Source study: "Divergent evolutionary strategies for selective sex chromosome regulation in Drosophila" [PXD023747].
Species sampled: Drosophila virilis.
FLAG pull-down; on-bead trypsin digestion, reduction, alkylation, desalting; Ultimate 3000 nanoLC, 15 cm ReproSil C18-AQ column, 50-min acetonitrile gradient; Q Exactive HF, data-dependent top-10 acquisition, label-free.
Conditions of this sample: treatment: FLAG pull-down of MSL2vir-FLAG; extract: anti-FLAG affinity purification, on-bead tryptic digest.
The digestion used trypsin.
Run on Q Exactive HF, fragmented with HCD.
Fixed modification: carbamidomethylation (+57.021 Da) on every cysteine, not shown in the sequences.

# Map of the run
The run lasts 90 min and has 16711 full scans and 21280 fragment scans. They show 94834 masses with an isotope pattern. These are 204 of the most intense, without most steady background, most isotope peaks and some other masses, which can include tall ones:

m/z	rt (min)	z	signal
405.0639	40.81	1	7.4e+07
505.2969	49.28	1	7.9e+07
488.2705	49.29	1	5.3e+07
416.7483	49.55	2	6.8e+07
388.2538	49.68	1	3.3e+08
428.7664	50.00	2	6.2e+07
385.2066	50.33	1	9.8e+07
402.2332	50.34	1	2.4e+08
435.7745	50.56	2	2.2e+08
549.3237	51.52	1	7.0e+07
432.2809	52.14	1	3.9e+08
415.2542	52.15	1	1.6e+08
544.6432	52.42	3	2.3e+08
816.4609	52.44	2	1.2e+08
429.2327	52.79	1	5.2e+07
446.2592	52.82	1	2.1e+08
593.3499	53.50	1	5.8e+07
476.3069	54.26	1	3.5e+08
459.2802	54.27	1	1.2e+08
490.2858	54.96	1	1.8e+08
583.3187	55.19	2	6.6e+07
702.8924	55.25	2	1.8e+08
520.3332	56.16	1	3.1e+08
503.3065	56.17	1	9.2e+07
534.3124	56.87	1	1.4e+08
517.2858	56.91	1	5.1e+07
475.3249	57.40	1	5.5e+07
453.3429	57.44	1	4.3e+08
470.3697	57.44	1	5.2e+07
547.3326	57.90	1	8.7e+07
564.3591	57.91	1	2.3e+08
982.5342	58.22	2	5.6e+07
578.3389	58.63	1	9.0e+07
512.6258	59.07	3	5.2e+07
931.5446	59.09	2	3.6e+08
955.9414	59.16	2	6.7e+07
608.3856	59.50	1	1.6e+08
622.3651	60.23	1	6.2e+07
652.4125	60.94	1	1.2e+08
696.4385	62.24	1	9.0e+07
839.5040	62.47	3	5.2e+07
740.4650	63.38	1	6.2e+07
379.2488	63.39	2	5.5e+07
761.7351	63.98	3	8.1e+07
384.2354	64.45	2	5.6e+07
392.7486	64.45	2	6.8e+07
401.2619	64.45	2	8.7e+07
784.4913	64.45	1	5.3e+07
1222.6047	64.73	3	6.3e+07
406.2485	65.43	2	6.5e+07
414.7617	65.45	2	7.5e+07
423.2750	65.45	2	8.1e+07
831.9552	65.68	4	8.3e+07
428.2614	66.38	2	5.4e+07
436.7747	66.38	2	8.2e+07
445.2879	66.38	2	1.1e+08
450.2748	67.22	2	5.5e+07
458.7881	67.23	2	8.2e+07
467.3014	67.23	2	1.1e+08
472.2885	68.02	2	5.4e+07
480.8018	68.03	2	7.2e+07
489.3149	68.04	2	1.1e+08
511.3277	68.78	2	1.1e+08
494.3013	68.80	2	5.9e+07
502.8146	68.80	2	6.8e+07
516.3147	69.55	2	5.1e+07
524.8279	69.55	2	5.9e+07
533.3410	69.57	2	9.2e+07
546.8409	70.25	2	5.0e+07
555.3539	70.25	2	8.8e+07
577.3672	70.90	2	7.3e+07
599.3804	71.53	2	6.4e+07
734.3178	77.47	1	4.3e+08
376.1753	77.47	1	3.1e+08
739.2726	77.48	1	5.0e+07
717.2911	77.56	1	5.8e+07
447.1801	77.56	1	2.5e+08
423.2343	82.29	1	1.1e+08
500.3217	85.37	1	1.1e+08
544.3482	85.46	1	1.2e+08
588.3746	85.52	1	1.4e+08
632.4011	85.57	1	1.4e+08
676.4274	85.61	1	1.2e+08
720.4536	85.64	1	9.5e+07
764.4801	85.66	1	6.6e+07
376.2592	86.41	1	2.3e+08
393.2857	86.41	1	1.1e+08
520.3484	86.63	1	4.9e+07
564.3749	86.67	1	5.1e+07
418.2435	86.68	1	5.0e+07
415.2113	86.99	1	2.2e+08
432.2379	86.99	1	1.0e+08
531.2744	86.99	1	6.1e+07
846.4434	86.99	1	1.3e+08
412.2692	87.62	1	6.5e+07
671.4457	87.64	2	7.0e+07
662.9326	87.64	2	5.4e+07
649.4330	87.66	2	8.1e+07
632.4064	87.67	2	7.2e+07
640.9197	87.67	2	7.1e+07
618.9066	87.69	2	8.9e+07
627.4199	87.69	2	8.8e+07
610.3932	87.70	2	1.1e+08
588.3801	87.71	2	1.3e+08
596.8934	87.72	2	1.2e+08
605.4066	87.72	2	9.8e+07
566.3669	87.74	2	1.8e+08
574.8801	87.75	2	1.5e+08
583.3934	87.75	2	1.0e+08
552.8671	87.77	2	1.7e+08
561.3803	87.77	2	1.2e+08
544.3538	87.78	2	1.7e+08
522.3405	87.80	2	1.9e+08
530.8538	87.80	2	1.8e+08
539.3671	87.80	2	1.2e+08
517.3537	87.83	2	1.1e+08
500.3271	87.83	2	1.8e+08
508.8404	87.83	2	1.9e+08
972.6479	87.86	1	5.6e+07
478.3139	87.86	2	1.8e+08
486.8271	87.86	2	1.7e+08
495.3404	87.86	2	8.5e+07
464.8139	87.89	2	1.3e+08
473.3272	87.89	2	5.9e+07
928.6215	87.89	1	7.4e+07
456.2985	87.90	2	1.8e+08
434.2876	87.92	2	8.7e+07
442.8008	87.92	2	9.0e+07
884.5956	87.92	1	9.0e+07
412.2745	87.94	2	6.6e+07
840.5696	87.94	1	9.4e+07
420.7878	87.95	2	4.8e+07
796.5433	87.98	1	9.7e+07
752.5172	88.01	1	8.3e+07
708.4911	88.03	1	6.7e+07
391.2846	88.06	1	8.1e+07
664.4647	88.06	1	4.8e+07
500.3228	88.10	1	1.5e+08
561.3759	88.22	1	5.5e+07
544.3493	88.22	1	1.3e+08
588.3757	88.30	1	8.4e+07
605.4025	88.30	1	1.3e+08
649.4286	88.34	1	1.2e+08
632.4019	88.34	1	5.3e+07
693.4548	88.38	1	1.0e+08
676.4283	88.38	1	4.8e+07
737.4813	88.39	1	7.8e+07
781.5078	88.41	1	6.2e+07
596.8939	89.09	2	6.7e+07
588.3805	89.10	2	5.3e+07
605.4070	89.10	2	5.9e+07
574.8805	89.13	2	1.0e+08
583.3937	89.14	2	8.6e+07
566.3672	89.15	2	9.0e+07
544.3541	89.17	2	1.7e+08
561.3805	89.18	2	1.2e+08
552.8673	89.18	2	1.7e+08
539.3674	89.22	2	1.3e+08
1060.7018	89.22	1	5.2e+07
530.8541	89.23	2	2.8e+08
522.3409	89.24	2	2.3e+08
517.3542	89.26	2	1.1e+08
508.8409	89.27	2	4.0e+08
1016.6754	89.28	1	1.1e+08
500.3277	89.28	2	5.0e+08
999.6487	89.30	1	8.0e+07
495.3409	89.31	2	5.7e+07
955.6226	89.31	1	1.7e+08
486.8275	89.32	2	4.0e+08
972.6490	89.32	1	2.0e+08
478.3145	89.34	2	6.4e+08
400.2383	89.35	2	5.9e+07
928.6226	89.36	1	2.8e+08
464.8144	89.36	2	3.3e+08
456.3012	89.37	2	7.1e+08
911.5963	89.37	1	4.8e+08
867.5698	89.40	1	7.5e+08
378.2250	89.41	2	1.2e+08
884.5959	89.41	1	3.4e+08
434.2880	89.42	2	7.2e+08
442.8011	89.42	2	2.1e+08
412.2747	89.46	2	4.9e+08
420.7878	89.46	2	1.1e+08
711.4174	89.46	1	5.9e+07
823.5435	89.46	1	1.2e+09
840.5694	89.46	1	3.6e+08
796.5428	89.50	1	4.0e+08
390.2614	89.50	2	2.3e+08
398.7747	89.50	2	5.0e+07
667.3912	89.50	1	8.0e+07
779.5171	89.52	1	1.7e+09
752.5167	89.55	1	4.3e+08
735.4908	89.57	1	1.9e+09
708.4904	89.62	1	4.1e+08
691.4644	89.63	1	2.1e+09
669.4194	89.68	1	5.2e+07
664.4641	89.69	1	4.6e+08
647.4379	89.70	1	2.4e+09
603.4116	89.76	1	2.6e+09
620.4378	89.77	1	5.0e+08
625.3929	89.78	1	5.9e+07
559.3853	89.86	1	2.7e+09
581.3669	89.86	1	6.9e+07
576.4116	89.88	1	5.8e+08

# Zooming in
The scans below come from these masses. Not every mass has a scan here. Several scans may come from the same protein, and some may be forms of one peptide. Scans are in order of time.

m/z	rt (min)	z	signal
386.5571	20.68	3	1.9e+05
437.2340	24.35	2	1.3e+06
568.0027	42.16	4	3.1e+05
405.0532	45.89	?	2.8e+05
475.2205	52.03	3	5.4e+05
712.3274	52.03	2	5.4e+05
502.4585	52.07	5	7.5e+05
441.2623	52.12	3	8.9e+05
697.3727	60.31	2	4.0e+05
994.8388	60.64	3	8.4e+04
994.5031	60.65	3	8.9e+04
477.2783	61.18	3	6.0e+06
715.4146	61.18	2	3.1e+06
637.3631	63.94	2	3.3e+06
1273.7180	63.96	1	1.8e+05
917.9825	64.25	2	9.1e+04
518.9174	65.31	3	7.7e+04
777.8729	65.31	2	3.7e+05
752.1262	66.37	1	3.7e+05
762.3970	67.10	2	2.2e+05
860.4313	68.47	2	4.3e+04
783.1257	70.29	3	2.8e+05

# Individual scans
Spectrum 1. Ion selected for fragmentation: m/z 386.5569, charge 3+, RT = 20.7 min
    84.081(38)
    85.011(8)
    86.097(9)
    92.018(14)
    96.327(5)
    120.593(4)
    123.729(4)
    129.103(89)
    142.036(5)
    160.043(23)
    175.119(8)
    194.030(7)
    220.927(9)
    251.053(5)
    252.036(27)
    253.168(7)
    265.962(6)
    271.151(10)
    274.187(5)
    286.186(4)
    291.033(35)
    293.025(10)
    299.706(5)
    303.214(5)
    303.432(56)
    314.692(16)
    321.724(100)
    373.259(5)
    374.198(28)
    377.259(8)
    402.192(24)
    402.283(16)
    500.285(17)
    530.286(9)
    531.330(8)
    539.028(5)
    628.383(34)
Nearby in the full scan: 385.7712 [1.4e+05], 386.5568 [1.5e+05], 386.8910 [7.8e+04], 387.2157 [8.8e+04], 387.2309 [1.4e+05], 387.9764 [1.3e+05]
Interpreted peaks: Imm-K-NH3 at 84.081, y1-H2O at 129.103, b2 at 271.151, y2-NH3 at 286.186, y2 at 303.214, y5 2+ at 314.692, a3 at 374.198, b3 at 402.192, y3 at 402.283, b4 at 530.286, y4 at 531.330, y5 at 628.383
Match: RNMKPEVRK 99%

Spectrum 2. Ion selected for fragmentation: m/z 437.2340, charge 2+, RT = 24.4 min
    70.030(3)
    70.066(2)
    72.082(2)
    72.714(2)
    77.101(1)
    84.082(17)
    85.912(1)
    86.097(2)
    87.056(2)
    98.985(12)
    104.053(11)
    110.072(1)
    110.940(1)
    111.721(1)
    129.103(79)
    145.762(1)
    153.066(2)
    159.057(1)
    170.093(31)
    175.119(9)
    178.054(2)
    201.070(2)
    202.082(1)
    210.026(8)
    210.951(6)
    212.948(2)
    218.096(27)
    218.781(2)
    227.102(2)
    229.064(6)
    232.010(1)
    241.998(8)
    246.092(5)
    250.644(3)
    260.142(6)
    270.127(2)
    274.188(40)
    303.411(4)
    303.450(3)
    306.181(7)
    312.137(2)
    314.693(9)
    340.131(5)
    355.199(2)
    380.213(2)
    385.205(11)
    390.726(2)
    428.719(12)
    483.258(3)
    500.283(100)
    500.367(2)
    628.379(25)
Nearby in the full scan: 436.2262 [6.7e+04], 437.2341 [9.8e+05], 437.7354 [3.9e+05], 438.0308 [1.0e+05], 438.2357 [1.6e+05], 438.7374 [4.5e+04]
Interpreted peaks: Imm-P at 70.066, Imm-V at 72.082, Imm-K-NH3 at 84.082, a1 at 87.056, Imm-M at 104.053, y1 at 175.119, a2 at 218.096, int PE at 227.102, b2-NH3 at 229.064, b2 at 246.092, y4 2+ at 250.644, int MK at 260.142, y2 at 274.188, y5-NH3 2+ at 306.181, y5 2+ at 314.693, int KPE at 355.199, y6 2+ at 380.213, precursor-NH3 2+ at 428.719, y4-NH3 at 483.258, y4 at 500.283, y5 at 628.379
Match: NMKPEVR 95%

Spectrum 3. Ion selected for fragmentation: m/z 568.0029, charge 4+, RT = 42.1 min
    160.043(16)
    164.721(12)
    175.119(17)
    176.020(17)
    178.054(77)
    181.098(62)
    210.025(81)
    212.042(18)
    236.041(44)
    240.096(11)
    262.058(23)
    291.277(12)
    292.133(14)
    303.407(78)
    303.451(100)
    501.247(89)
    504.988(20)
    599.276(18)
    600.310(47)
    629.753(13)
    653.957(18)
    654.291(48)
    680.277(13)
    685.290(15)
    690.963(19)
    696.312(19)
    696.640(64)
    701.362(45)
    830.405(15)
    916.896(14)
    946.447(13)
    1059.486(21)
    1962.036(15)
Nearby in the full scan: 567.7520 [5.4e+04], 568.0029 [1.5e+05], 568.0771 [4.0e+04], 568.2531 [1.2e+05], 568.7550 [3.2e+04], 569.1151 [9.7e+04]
Interpreted peaks: y1 at 175.119, b2 at 292.133, y3 at 501.247, y4 at 600.310, y5 at 701.362, y6 at 830.405, y8 at 1059.486
Match: YQQQSHYHHNDETVYYR picked at isotope +1 90%

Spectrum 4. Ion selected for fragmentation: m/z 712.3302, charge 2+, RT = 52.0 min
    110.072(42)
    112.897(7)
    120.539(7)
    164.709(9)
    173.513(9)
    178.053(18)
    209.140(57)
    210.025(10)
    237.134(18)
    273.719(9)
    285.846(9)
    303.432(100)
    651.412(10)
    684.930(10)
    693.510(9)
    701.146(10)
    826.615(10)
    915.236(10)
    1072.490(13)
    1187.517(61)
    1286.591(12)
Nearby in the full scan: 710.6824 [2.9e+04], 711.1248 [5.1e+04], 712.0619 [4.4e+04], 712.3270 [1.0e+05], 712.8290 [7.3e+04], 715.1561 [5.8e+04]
Interpreted peaks: Imm-H at 110.072, a2 at 209.140, b2 at 237.134, y10 at 1072.490, y11 at 1187.517, y12 at 1286.591
Match: HVDTGMYLGMSGR 90%

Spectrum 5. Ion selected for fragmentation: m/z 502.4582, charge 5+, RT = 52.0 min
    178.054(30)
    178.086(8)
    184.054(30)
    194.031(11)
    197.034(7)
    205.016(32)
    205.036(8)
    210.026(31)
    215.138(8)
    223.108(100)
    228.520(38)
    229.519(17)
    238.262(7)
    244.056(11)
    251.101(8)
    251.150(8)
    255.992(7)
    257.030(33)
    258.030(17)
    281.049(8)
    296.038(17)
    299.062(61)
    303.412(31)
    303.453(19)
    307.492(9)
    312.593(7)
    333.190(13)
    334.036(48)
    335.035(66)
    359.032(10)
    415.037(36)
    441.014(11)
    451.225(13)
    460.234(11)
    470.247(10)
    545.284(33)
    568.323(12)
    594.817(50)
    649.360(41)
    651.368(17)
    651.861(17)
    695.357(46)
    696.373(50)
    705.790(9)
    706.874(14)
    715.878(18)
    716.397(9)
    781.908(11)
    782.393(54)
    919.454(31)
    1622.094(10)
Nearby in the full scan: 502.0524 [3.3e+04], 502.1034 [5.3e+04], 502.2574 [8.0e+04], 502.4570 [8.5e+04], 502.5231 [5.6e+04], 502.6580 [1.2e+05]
Interpreted peaks: a2 at 223.108, b2 at 251.101, y3 at 333.190, y8-H2O 2+ at 451.225, y8 2+ at 460.234, y4 at 470.247, y10 2+ at 545.284, y11 2+ at 594.817, y12 2+ at 651.368, y6 at 695.357, y13-H2O 2+ at 706.874, y13 2+ at 715.878, y7 at 782.393, y8 at 919.454
Match: SYGRPISGQMEIVGLHSPQHGTR picked at isotope +1 90%

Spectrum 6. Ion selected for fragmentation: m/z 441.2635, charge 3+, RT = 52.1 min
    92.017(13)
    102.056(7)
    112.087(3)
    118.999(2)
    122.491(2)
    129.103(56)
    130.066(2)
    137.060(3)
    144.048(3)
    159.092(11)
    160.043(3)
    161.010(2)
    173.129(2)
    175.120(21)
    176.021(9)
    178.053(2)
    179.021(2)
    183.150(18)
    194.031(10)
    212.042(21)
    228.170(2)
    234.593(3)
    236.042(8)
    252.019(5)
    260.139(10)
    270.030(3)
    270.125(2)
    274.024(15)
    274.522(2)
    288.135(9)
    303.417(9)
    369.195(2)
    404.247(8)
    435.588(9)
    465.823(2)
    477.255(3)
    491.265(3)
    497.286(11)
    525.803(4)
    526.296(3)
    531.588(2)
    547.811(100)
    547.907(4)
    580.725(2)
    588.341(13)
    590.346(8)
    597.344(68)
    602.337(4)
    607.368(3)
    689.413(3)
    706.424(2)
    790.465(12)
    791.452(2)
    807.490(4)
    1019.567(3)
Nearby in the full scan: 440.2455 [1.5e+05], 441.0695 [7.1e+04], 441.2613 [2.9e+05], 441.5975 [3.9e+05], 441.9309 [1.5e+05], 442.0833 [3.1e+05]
Interpreted peaks: Imm-R-NH3 at 112.087, Imm-W at 159.092, y1 at 175.120, b2 at 228.170, int TW-CO at 260.139, int TW-H2O at 270.125, int TW at 288.135, y6 2+ at 404.247, precursor-NH3 3+ at 435.588, y3-NH3 at 477.255, y7 2+ at 497.286, y8 2+ at 547.811, y9-H2O 2+ at 588.341, y4-NH3 at 590.346, y9 2+ at 597.344, y4 at 607.368, y5-NH3 at 689.413, y6-NH3 at 790.465, y6 at 807.490
Match: KVTWTVLYRR 99%

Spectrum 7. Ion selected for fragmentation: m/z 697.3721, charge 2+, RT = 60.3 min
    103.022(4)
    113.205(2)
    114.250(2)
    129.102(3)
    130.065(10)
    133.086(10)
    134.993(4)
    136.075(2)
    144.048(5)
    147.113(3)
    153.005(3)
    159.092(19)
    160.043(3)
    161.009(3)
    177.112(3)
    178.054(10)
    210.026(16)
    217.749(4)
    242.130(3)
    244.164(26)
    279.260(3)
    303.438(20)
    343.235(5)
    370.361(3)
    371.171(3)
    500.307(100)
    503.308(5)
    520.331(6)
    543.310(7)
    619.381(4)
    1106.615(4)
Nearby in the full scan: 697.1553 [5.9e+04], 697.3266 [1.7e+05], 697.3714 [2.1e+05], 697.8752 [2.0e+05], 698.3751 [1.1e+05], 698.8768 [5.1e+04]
Interpreted peaks: y1-H2O at 129.102, Imm-Y at 136.075, y1 at 147.113, Imm-W at 159.092, y2 at 244.164, y3 at 343.235, b3-H2O at 371.171, y5 at 619.381, y10 at 1106.615
Match: WTTSEGLYIVPK 90%

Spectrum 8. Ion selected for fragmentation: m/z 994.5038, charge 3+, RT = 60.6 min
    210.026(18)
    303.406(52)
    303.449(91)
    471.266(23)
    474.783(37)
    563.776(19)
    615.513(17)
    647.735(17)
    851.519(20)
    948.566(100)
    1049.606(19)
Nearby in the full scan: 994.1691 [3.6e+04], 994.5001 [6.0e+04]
Interpreted peaks: y4 at 471.266, y9 2+ at 474.783, y9 at 948.566, y10 at 1049.606
Match: SNSALSEEQLTPDASTAASATPPVALPAQR picked at isotope +1 60%; alternatively something unlisted 40%

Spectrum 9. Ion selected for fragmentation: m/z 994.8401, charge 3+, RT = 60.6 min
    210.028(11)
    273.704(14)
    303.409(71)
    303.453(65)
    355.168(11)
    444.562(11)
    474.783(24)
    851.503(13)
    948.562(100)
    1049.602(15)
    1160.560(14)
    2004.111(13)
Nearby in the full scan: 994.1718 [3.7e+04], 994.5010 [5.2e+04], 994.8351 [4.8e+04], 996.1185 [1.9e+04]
Interpreted peaks: y9 2+ at 474.783, y8 at 851.503, y9 at 948.562, y10 at 1049.602, b11 at 1160.560
Match: SNSALSEEQLTPDASTAASATPPVALPAQR picked at isotope +2 60%; alternatively something unlisted 40%

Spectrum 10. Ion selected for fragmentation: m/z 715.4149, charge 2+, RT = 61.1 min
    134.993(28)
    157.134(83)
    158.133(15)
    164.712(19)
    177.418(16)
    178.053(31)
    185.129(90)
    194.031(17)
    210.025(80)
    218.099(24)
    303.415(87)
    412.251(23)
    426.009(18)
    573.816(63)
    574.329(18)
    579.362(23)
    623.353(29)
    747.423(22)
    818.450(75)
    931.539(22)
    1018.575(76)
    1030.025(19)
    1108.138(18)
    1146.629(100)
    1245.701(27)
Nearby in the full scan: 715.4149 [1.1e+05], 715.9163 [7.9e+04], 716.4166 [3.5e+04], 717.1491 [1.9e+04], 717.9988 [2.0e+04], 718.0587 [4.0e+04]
Interpreted peaks: a2 at 157.134, b2 at 185.129, b5 at 412.251, y11 2+ at 573.816, y12 2+ at 623.353, y6 at 747.423, y7 at 818.450, y8 at 931.539, y9 at 1018.575, y11 at 1146.629, y12 at 1245.701
Match: AIVGASLAEIMAKR 90%

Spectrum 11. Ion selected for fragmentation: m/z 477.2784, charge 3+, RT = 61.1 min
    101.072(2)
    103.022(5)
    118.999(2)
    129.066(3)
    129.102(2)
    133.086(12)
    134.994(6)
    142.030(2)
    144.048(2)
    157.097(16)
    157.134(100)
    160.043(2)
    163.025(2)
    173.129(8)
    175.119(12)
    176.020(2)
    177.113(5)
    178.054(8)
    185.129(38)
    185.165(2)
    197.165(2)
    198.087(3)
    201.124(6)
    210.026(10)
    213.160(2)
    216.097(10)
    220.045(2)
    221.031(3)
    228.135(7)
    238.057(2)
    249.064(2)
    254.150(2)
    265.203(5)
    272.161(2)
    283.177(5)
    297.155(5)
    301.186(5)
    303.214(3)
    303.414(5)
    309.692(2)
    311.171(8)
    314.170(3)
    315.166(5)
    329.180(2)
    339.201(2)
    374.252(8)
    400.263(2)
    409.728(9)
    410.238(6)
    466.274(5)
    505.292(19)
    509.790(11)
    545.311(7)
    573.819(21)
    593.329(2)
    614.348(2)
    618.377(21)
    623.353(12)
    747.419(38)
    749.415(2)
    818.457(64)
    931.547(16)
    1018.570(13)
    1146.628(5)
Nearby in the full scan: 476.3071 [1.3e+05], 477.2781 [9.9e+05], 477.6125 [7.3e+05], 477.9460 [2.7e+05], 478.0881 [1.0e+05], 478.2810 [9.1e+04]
Same neutral mass as scan 10, in a different charge state and at about the same time. The peaks in common include scan 10's b2, y6, y7, y8, y9, y11, y11 2+ and y12 2+.
Interpreted peaks: int GA-CO at 101.072, int GA at 129.066, int VG-CO at 129.102, int VG at 157.097, a2 at 157.134, int SL-CO at 173.129, y1 at 175.119, b2 at 185.129, int IV-CO at 185.165, int GAS-H2O at 198.087, int SL at 201.124, int IV at 213.160, int GAS at 216.097, int VGA at 228.135, int ASL-H2O at 254.150, int ASL at 272.161, y2 at 303.214, y5 2+ at 309.692, int LAE at 314.170, int VGAS at 315.166, int GASL at 329.180, y3 at 374.252, y7 2+ at 409.728, y8 2+ at 466.274, y4 at 505.292, y9 2+ at 509.790, y10 2+ at 545.311, y11 2+ at 573.819, y12-H2O 2+ at 614.348, y5 at 618.377, y12 2+ at 623.353, y6 at 747.419, y7 at 818.457, y8 at 931.547, y9 at 1018.570, y11 at 1146.628
Match: AIVGASLAEIMAKR 99%

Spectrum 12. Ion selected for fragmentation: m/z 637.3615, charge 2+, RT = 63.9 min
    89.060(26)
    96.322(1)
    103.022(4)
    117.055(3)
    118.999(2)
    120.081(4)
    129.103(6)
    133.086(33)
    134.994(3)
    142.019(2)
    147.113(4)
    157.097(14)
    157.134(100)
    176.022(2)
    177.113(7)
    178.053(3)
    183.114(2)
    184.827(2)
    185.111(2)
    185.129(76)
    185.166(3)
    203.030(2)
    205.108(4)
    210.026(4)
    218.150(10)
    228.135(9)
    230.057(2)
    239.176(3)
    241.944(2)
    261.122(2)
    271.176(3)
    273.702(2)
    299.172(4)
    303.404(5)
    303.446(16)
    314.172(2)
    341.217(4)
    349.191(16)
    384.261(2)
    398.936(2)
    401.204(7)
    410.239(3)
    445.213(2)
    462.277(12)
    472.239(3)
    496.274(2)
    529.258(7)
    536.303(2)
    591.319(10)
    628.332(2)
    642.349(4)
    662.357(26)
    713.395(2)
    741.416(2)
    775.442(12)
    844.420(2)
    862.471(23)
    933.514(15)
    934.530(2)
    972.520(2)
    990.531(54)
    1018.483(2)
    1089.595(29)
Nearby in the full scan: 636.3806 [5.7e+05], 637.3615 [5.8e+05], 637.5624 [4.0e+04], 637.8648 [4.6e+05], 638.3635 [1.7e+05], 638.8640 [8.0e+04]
Compared with scan 11, this peptide measures about 156.10 Da lighter. Shared peaks include that scan's b2. Shifted by that mass: that scan's y2 to 147.113 (y1 here), y3 to 218.150 (y2 here), y4 to 349.191 (y3 here), y5 to 462.277 (y4 here), y6 to 591.319 (y5 here).
Interpreted peaks: y1-H2O at 129.103, y1 at 147.113, int VG at 157.097, a2 at 157.134, b2 at 185.129, y2 at 218.150, int VGA at 228.135, int LAE at 314.172, b4 at 341.217, y3 at 349.191, int SLAE at 401.204, int AEIM at 445.213, y4 at 462.277, y11-H2O 2+ at 536.303, y5 at 591.319, y6 at 662.357, y7 at 775.442, y8 at 862.471, y9 at 933.514, y10-H2O at 972.520, y10 at 990.531, y11 at 1089.595
Match: AIVGASLAEIMAK 99%

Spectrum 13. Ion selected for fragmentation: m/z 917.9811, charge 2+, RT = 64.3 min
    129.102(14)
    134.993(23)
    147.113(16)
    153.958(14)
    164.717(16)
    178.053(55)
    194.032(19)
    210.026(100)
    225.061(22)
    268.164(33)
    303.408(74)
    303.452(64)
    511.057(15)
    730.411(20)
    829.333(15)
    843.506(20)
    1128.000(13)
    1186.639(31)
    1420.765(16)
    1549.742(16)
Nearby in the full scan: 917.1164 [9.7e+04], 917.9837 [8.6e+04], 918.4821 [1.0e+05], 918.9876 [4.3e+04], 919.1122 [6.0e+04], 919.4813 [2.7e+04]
Interpreted peaks: y1-H2O at 129.102, y1 at 147.113, b3-H2O at 268.164, y7 at 730.411, y8 at 843.506, y11 at 1186.639, y13 at 1420.765
Match: ATIESFSQQLNAADLVK 90%

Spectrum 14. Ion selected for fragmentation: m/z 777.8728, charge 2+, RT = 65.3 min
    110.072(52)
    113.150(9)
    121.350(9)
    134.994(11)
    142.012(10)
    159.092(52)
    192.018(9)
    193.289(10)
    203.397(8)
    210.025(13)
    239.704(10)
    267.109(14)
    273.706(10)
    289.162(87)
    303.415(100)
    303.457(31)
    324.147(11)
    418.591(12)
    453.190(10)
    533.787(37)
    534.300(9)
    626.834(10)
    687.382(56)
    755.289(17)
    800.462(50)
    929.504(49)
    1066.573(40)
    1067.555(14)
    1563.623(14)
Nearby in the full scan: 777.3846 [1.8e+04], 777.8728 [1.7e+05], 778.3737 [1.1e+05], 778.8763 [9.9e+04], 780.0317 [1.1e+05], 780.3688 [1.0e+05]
Interpreted peaks: Imm-H at 110.072, Imm-W at 159.092, int HE at 267.109, y2 at 289.162, int WH at 324.147, int EWH at 453.190, y9 2+ at 533.787, y10 2+ at 626.834, y6 at 687.382, b5 at 755.289, y7 at 800.462, y8 at 929.504, y9 at 1066.573
Match: (ac)-MEWHEIGLIDNR 99%

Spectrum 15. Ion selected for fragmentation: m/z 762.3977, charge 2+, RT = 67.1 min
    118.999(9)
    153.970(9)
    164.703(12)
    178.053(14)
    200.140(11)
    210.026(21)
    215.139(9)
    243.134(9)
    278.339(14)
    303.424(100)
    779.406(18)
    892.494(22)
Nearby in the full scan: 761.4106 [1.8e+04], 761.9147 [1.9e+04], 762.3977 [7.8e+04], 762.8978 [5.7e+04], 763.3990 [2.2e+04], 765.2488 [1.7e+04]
Interpreted peaks: a2 at 215.139, b2 at 243.134, y6 at 779.406, y7 at 892.494
Match: LEFGNALETFVQR 90%

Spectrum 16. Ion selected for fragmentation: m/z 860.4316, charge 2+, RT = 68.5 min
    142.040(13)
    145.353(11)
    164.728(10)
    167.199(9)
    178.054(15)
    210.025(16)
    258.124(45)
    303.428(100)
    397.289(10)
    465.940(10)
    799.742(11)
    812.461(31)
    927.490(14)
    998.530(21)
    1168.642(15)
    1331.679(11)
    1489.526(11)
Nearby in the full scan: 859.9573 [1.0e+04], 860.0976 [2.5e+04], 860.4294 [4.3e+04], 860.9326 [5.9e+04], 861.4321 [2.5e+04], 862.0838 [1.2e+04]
Interpreted peaks: b2 at 258.124, y7 at 812.461, y8 at 927.490, y9 at 998.530, y11 at 1168.642, y12 at 1331.679
Match: WAMYGLADGLEQLPR 90%

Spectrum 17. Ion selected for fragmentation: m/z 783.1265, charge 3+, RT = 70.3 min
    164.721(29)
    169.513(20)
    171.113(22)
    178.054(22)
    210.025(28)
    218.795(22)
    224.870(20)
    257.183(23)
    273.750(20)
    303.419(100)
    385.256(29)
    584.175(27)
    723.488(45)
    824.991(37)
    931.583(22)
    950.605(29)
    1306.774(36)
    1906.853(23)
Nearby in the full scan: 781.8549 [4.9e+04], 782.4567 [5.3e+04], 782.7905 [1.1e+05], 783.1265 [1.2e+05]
Interpreted peaks: b2 at 171.113, y4 2+ at 257.183, y3 at 385.256, y6 at 723.488, y8 at 950.605, y11 at 1306.774
Match: GIAGANTLELVDQLNLPIKPIR picked at isotope +2 90%

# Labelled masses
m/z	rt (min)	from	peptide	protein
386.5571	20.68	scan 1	RNMKPEVRK	Large ribosomal subunit protein eL24 (B4M8I6)
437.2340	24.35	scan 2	NMKPEVR	Large ribosomal subunit protein eL24 (B4M8I6)
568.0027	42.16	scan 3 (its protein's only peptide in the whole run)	YQQQSHYHHNDETVYYR picked at isotope +1	K Homology domain-containing protein (B4LMZ1) (rests on one peptide)
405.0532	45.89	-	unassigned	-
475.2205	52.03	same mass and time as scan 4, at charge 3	HVDTGMYLGMSGR	MIR domain-containing protein (B4M4W7)
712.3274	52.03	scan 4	HVDTGMYLGMSGR	MIR domain-containing protein (B4M4W7)
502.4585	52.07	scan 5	SYGRPISGQMEIVGLHSPQHGTR picked at isotope +1	MIR domain-containing protein (B4M4W7)
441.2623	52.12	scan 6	KVTWTVLYRR	Large ribosomal subunit protein eL24 (B4M8I6)
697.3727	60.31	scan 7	WTTSEGLYIVPK	MIR domain-containing protein (B4M4W7)
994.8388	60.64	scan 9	SNSALSEEQLTPDASTAASATPPVALPAQR picked at isotope +2 (uncertain)	ELYS-like domain-containing protein (B4MAQ3), if the peptide is right
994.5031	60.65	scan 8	SNSALSEEQLTPDASTAASATPPVALPAQR picked at isotope +1 (uncertain)	ELYS-like domain-containing protein (B4MAQ3), if the peptide is right
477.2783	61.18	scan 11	AIVGASLAEIMAKR	Large ribosomal subunit protein eL24 (B4M8I6)
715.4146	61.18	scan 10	AIVGASLAEIMAKR	Large ribosomal subunit protein eL24 (B4M8I6)
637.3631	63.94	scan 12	AIVGASLAEIMAK	Large ribosomal subunit protein eL24 (B4M8I6)
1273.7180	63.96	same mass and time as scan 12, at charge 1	AIVGASLAEIMAK	Large ribosomal subunit protein eL24 (B4M8I6)
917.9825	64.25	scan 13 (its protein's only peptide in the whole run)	ATIESFSQQLNAADLVK	FHA domain-containing protein (B4LFG7) (rests on one peptide)
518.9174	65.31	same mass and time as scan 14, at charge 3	(ac)-MEWHEIGLIDNR	ELYS-like domain-containing protein (B4MAQ3)
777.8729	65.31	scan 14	(ac)-MEWHEIGLIDNR	ELYS-like domain-containing protein (B4MAQ3)
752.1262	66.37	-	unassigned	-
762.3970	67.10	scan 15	LEFGNALETFVQR	ELYS-like domain-containing protein (B4MAQ3)
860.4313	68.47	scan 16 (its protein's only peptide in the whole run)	WAMYGLADGLEQLPR	Protoporphyrinogen oxidase (B4LW33) (rests on one peptide)
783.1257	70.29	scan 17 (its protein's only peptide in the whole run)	GIAGANTLELVDQLNLPIKPIR picked at isotope +2	Protoporphyrinogen oxidase (B4LW33) (rests on one peptide)

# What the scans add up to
- Scans 1, 2, 6, 10, 11 and 12: 5 peptides of Large ribosomal subunit protein eL24 (Dvir\GJ18129, B4M8I6). These scans cover residues 48-57 and 81-102 of its 155 residues.
- Scans 4, 5 and 7: 3 peptides of MIR domain-containing protein (Dvir\GJ11011, B4M4W7). These scans cover residues 155-202 of its 216 residues.
- Scans 14 and 15: 2 peptides of ELYS-like domain-containing protein (Dvir\GJ15958, B4MAQ3). These scans cover residues 1-12 and 1108-1120 of its 2098 residues. Scans 8 and 9 may belong here too.
- Scans 16 and 17: 2 peptides of Protoporphyrinogen oxidase (Dvir\GJ23564, B4LW33). These scans cover residues 63-84 and 232-246 of its 481 residues.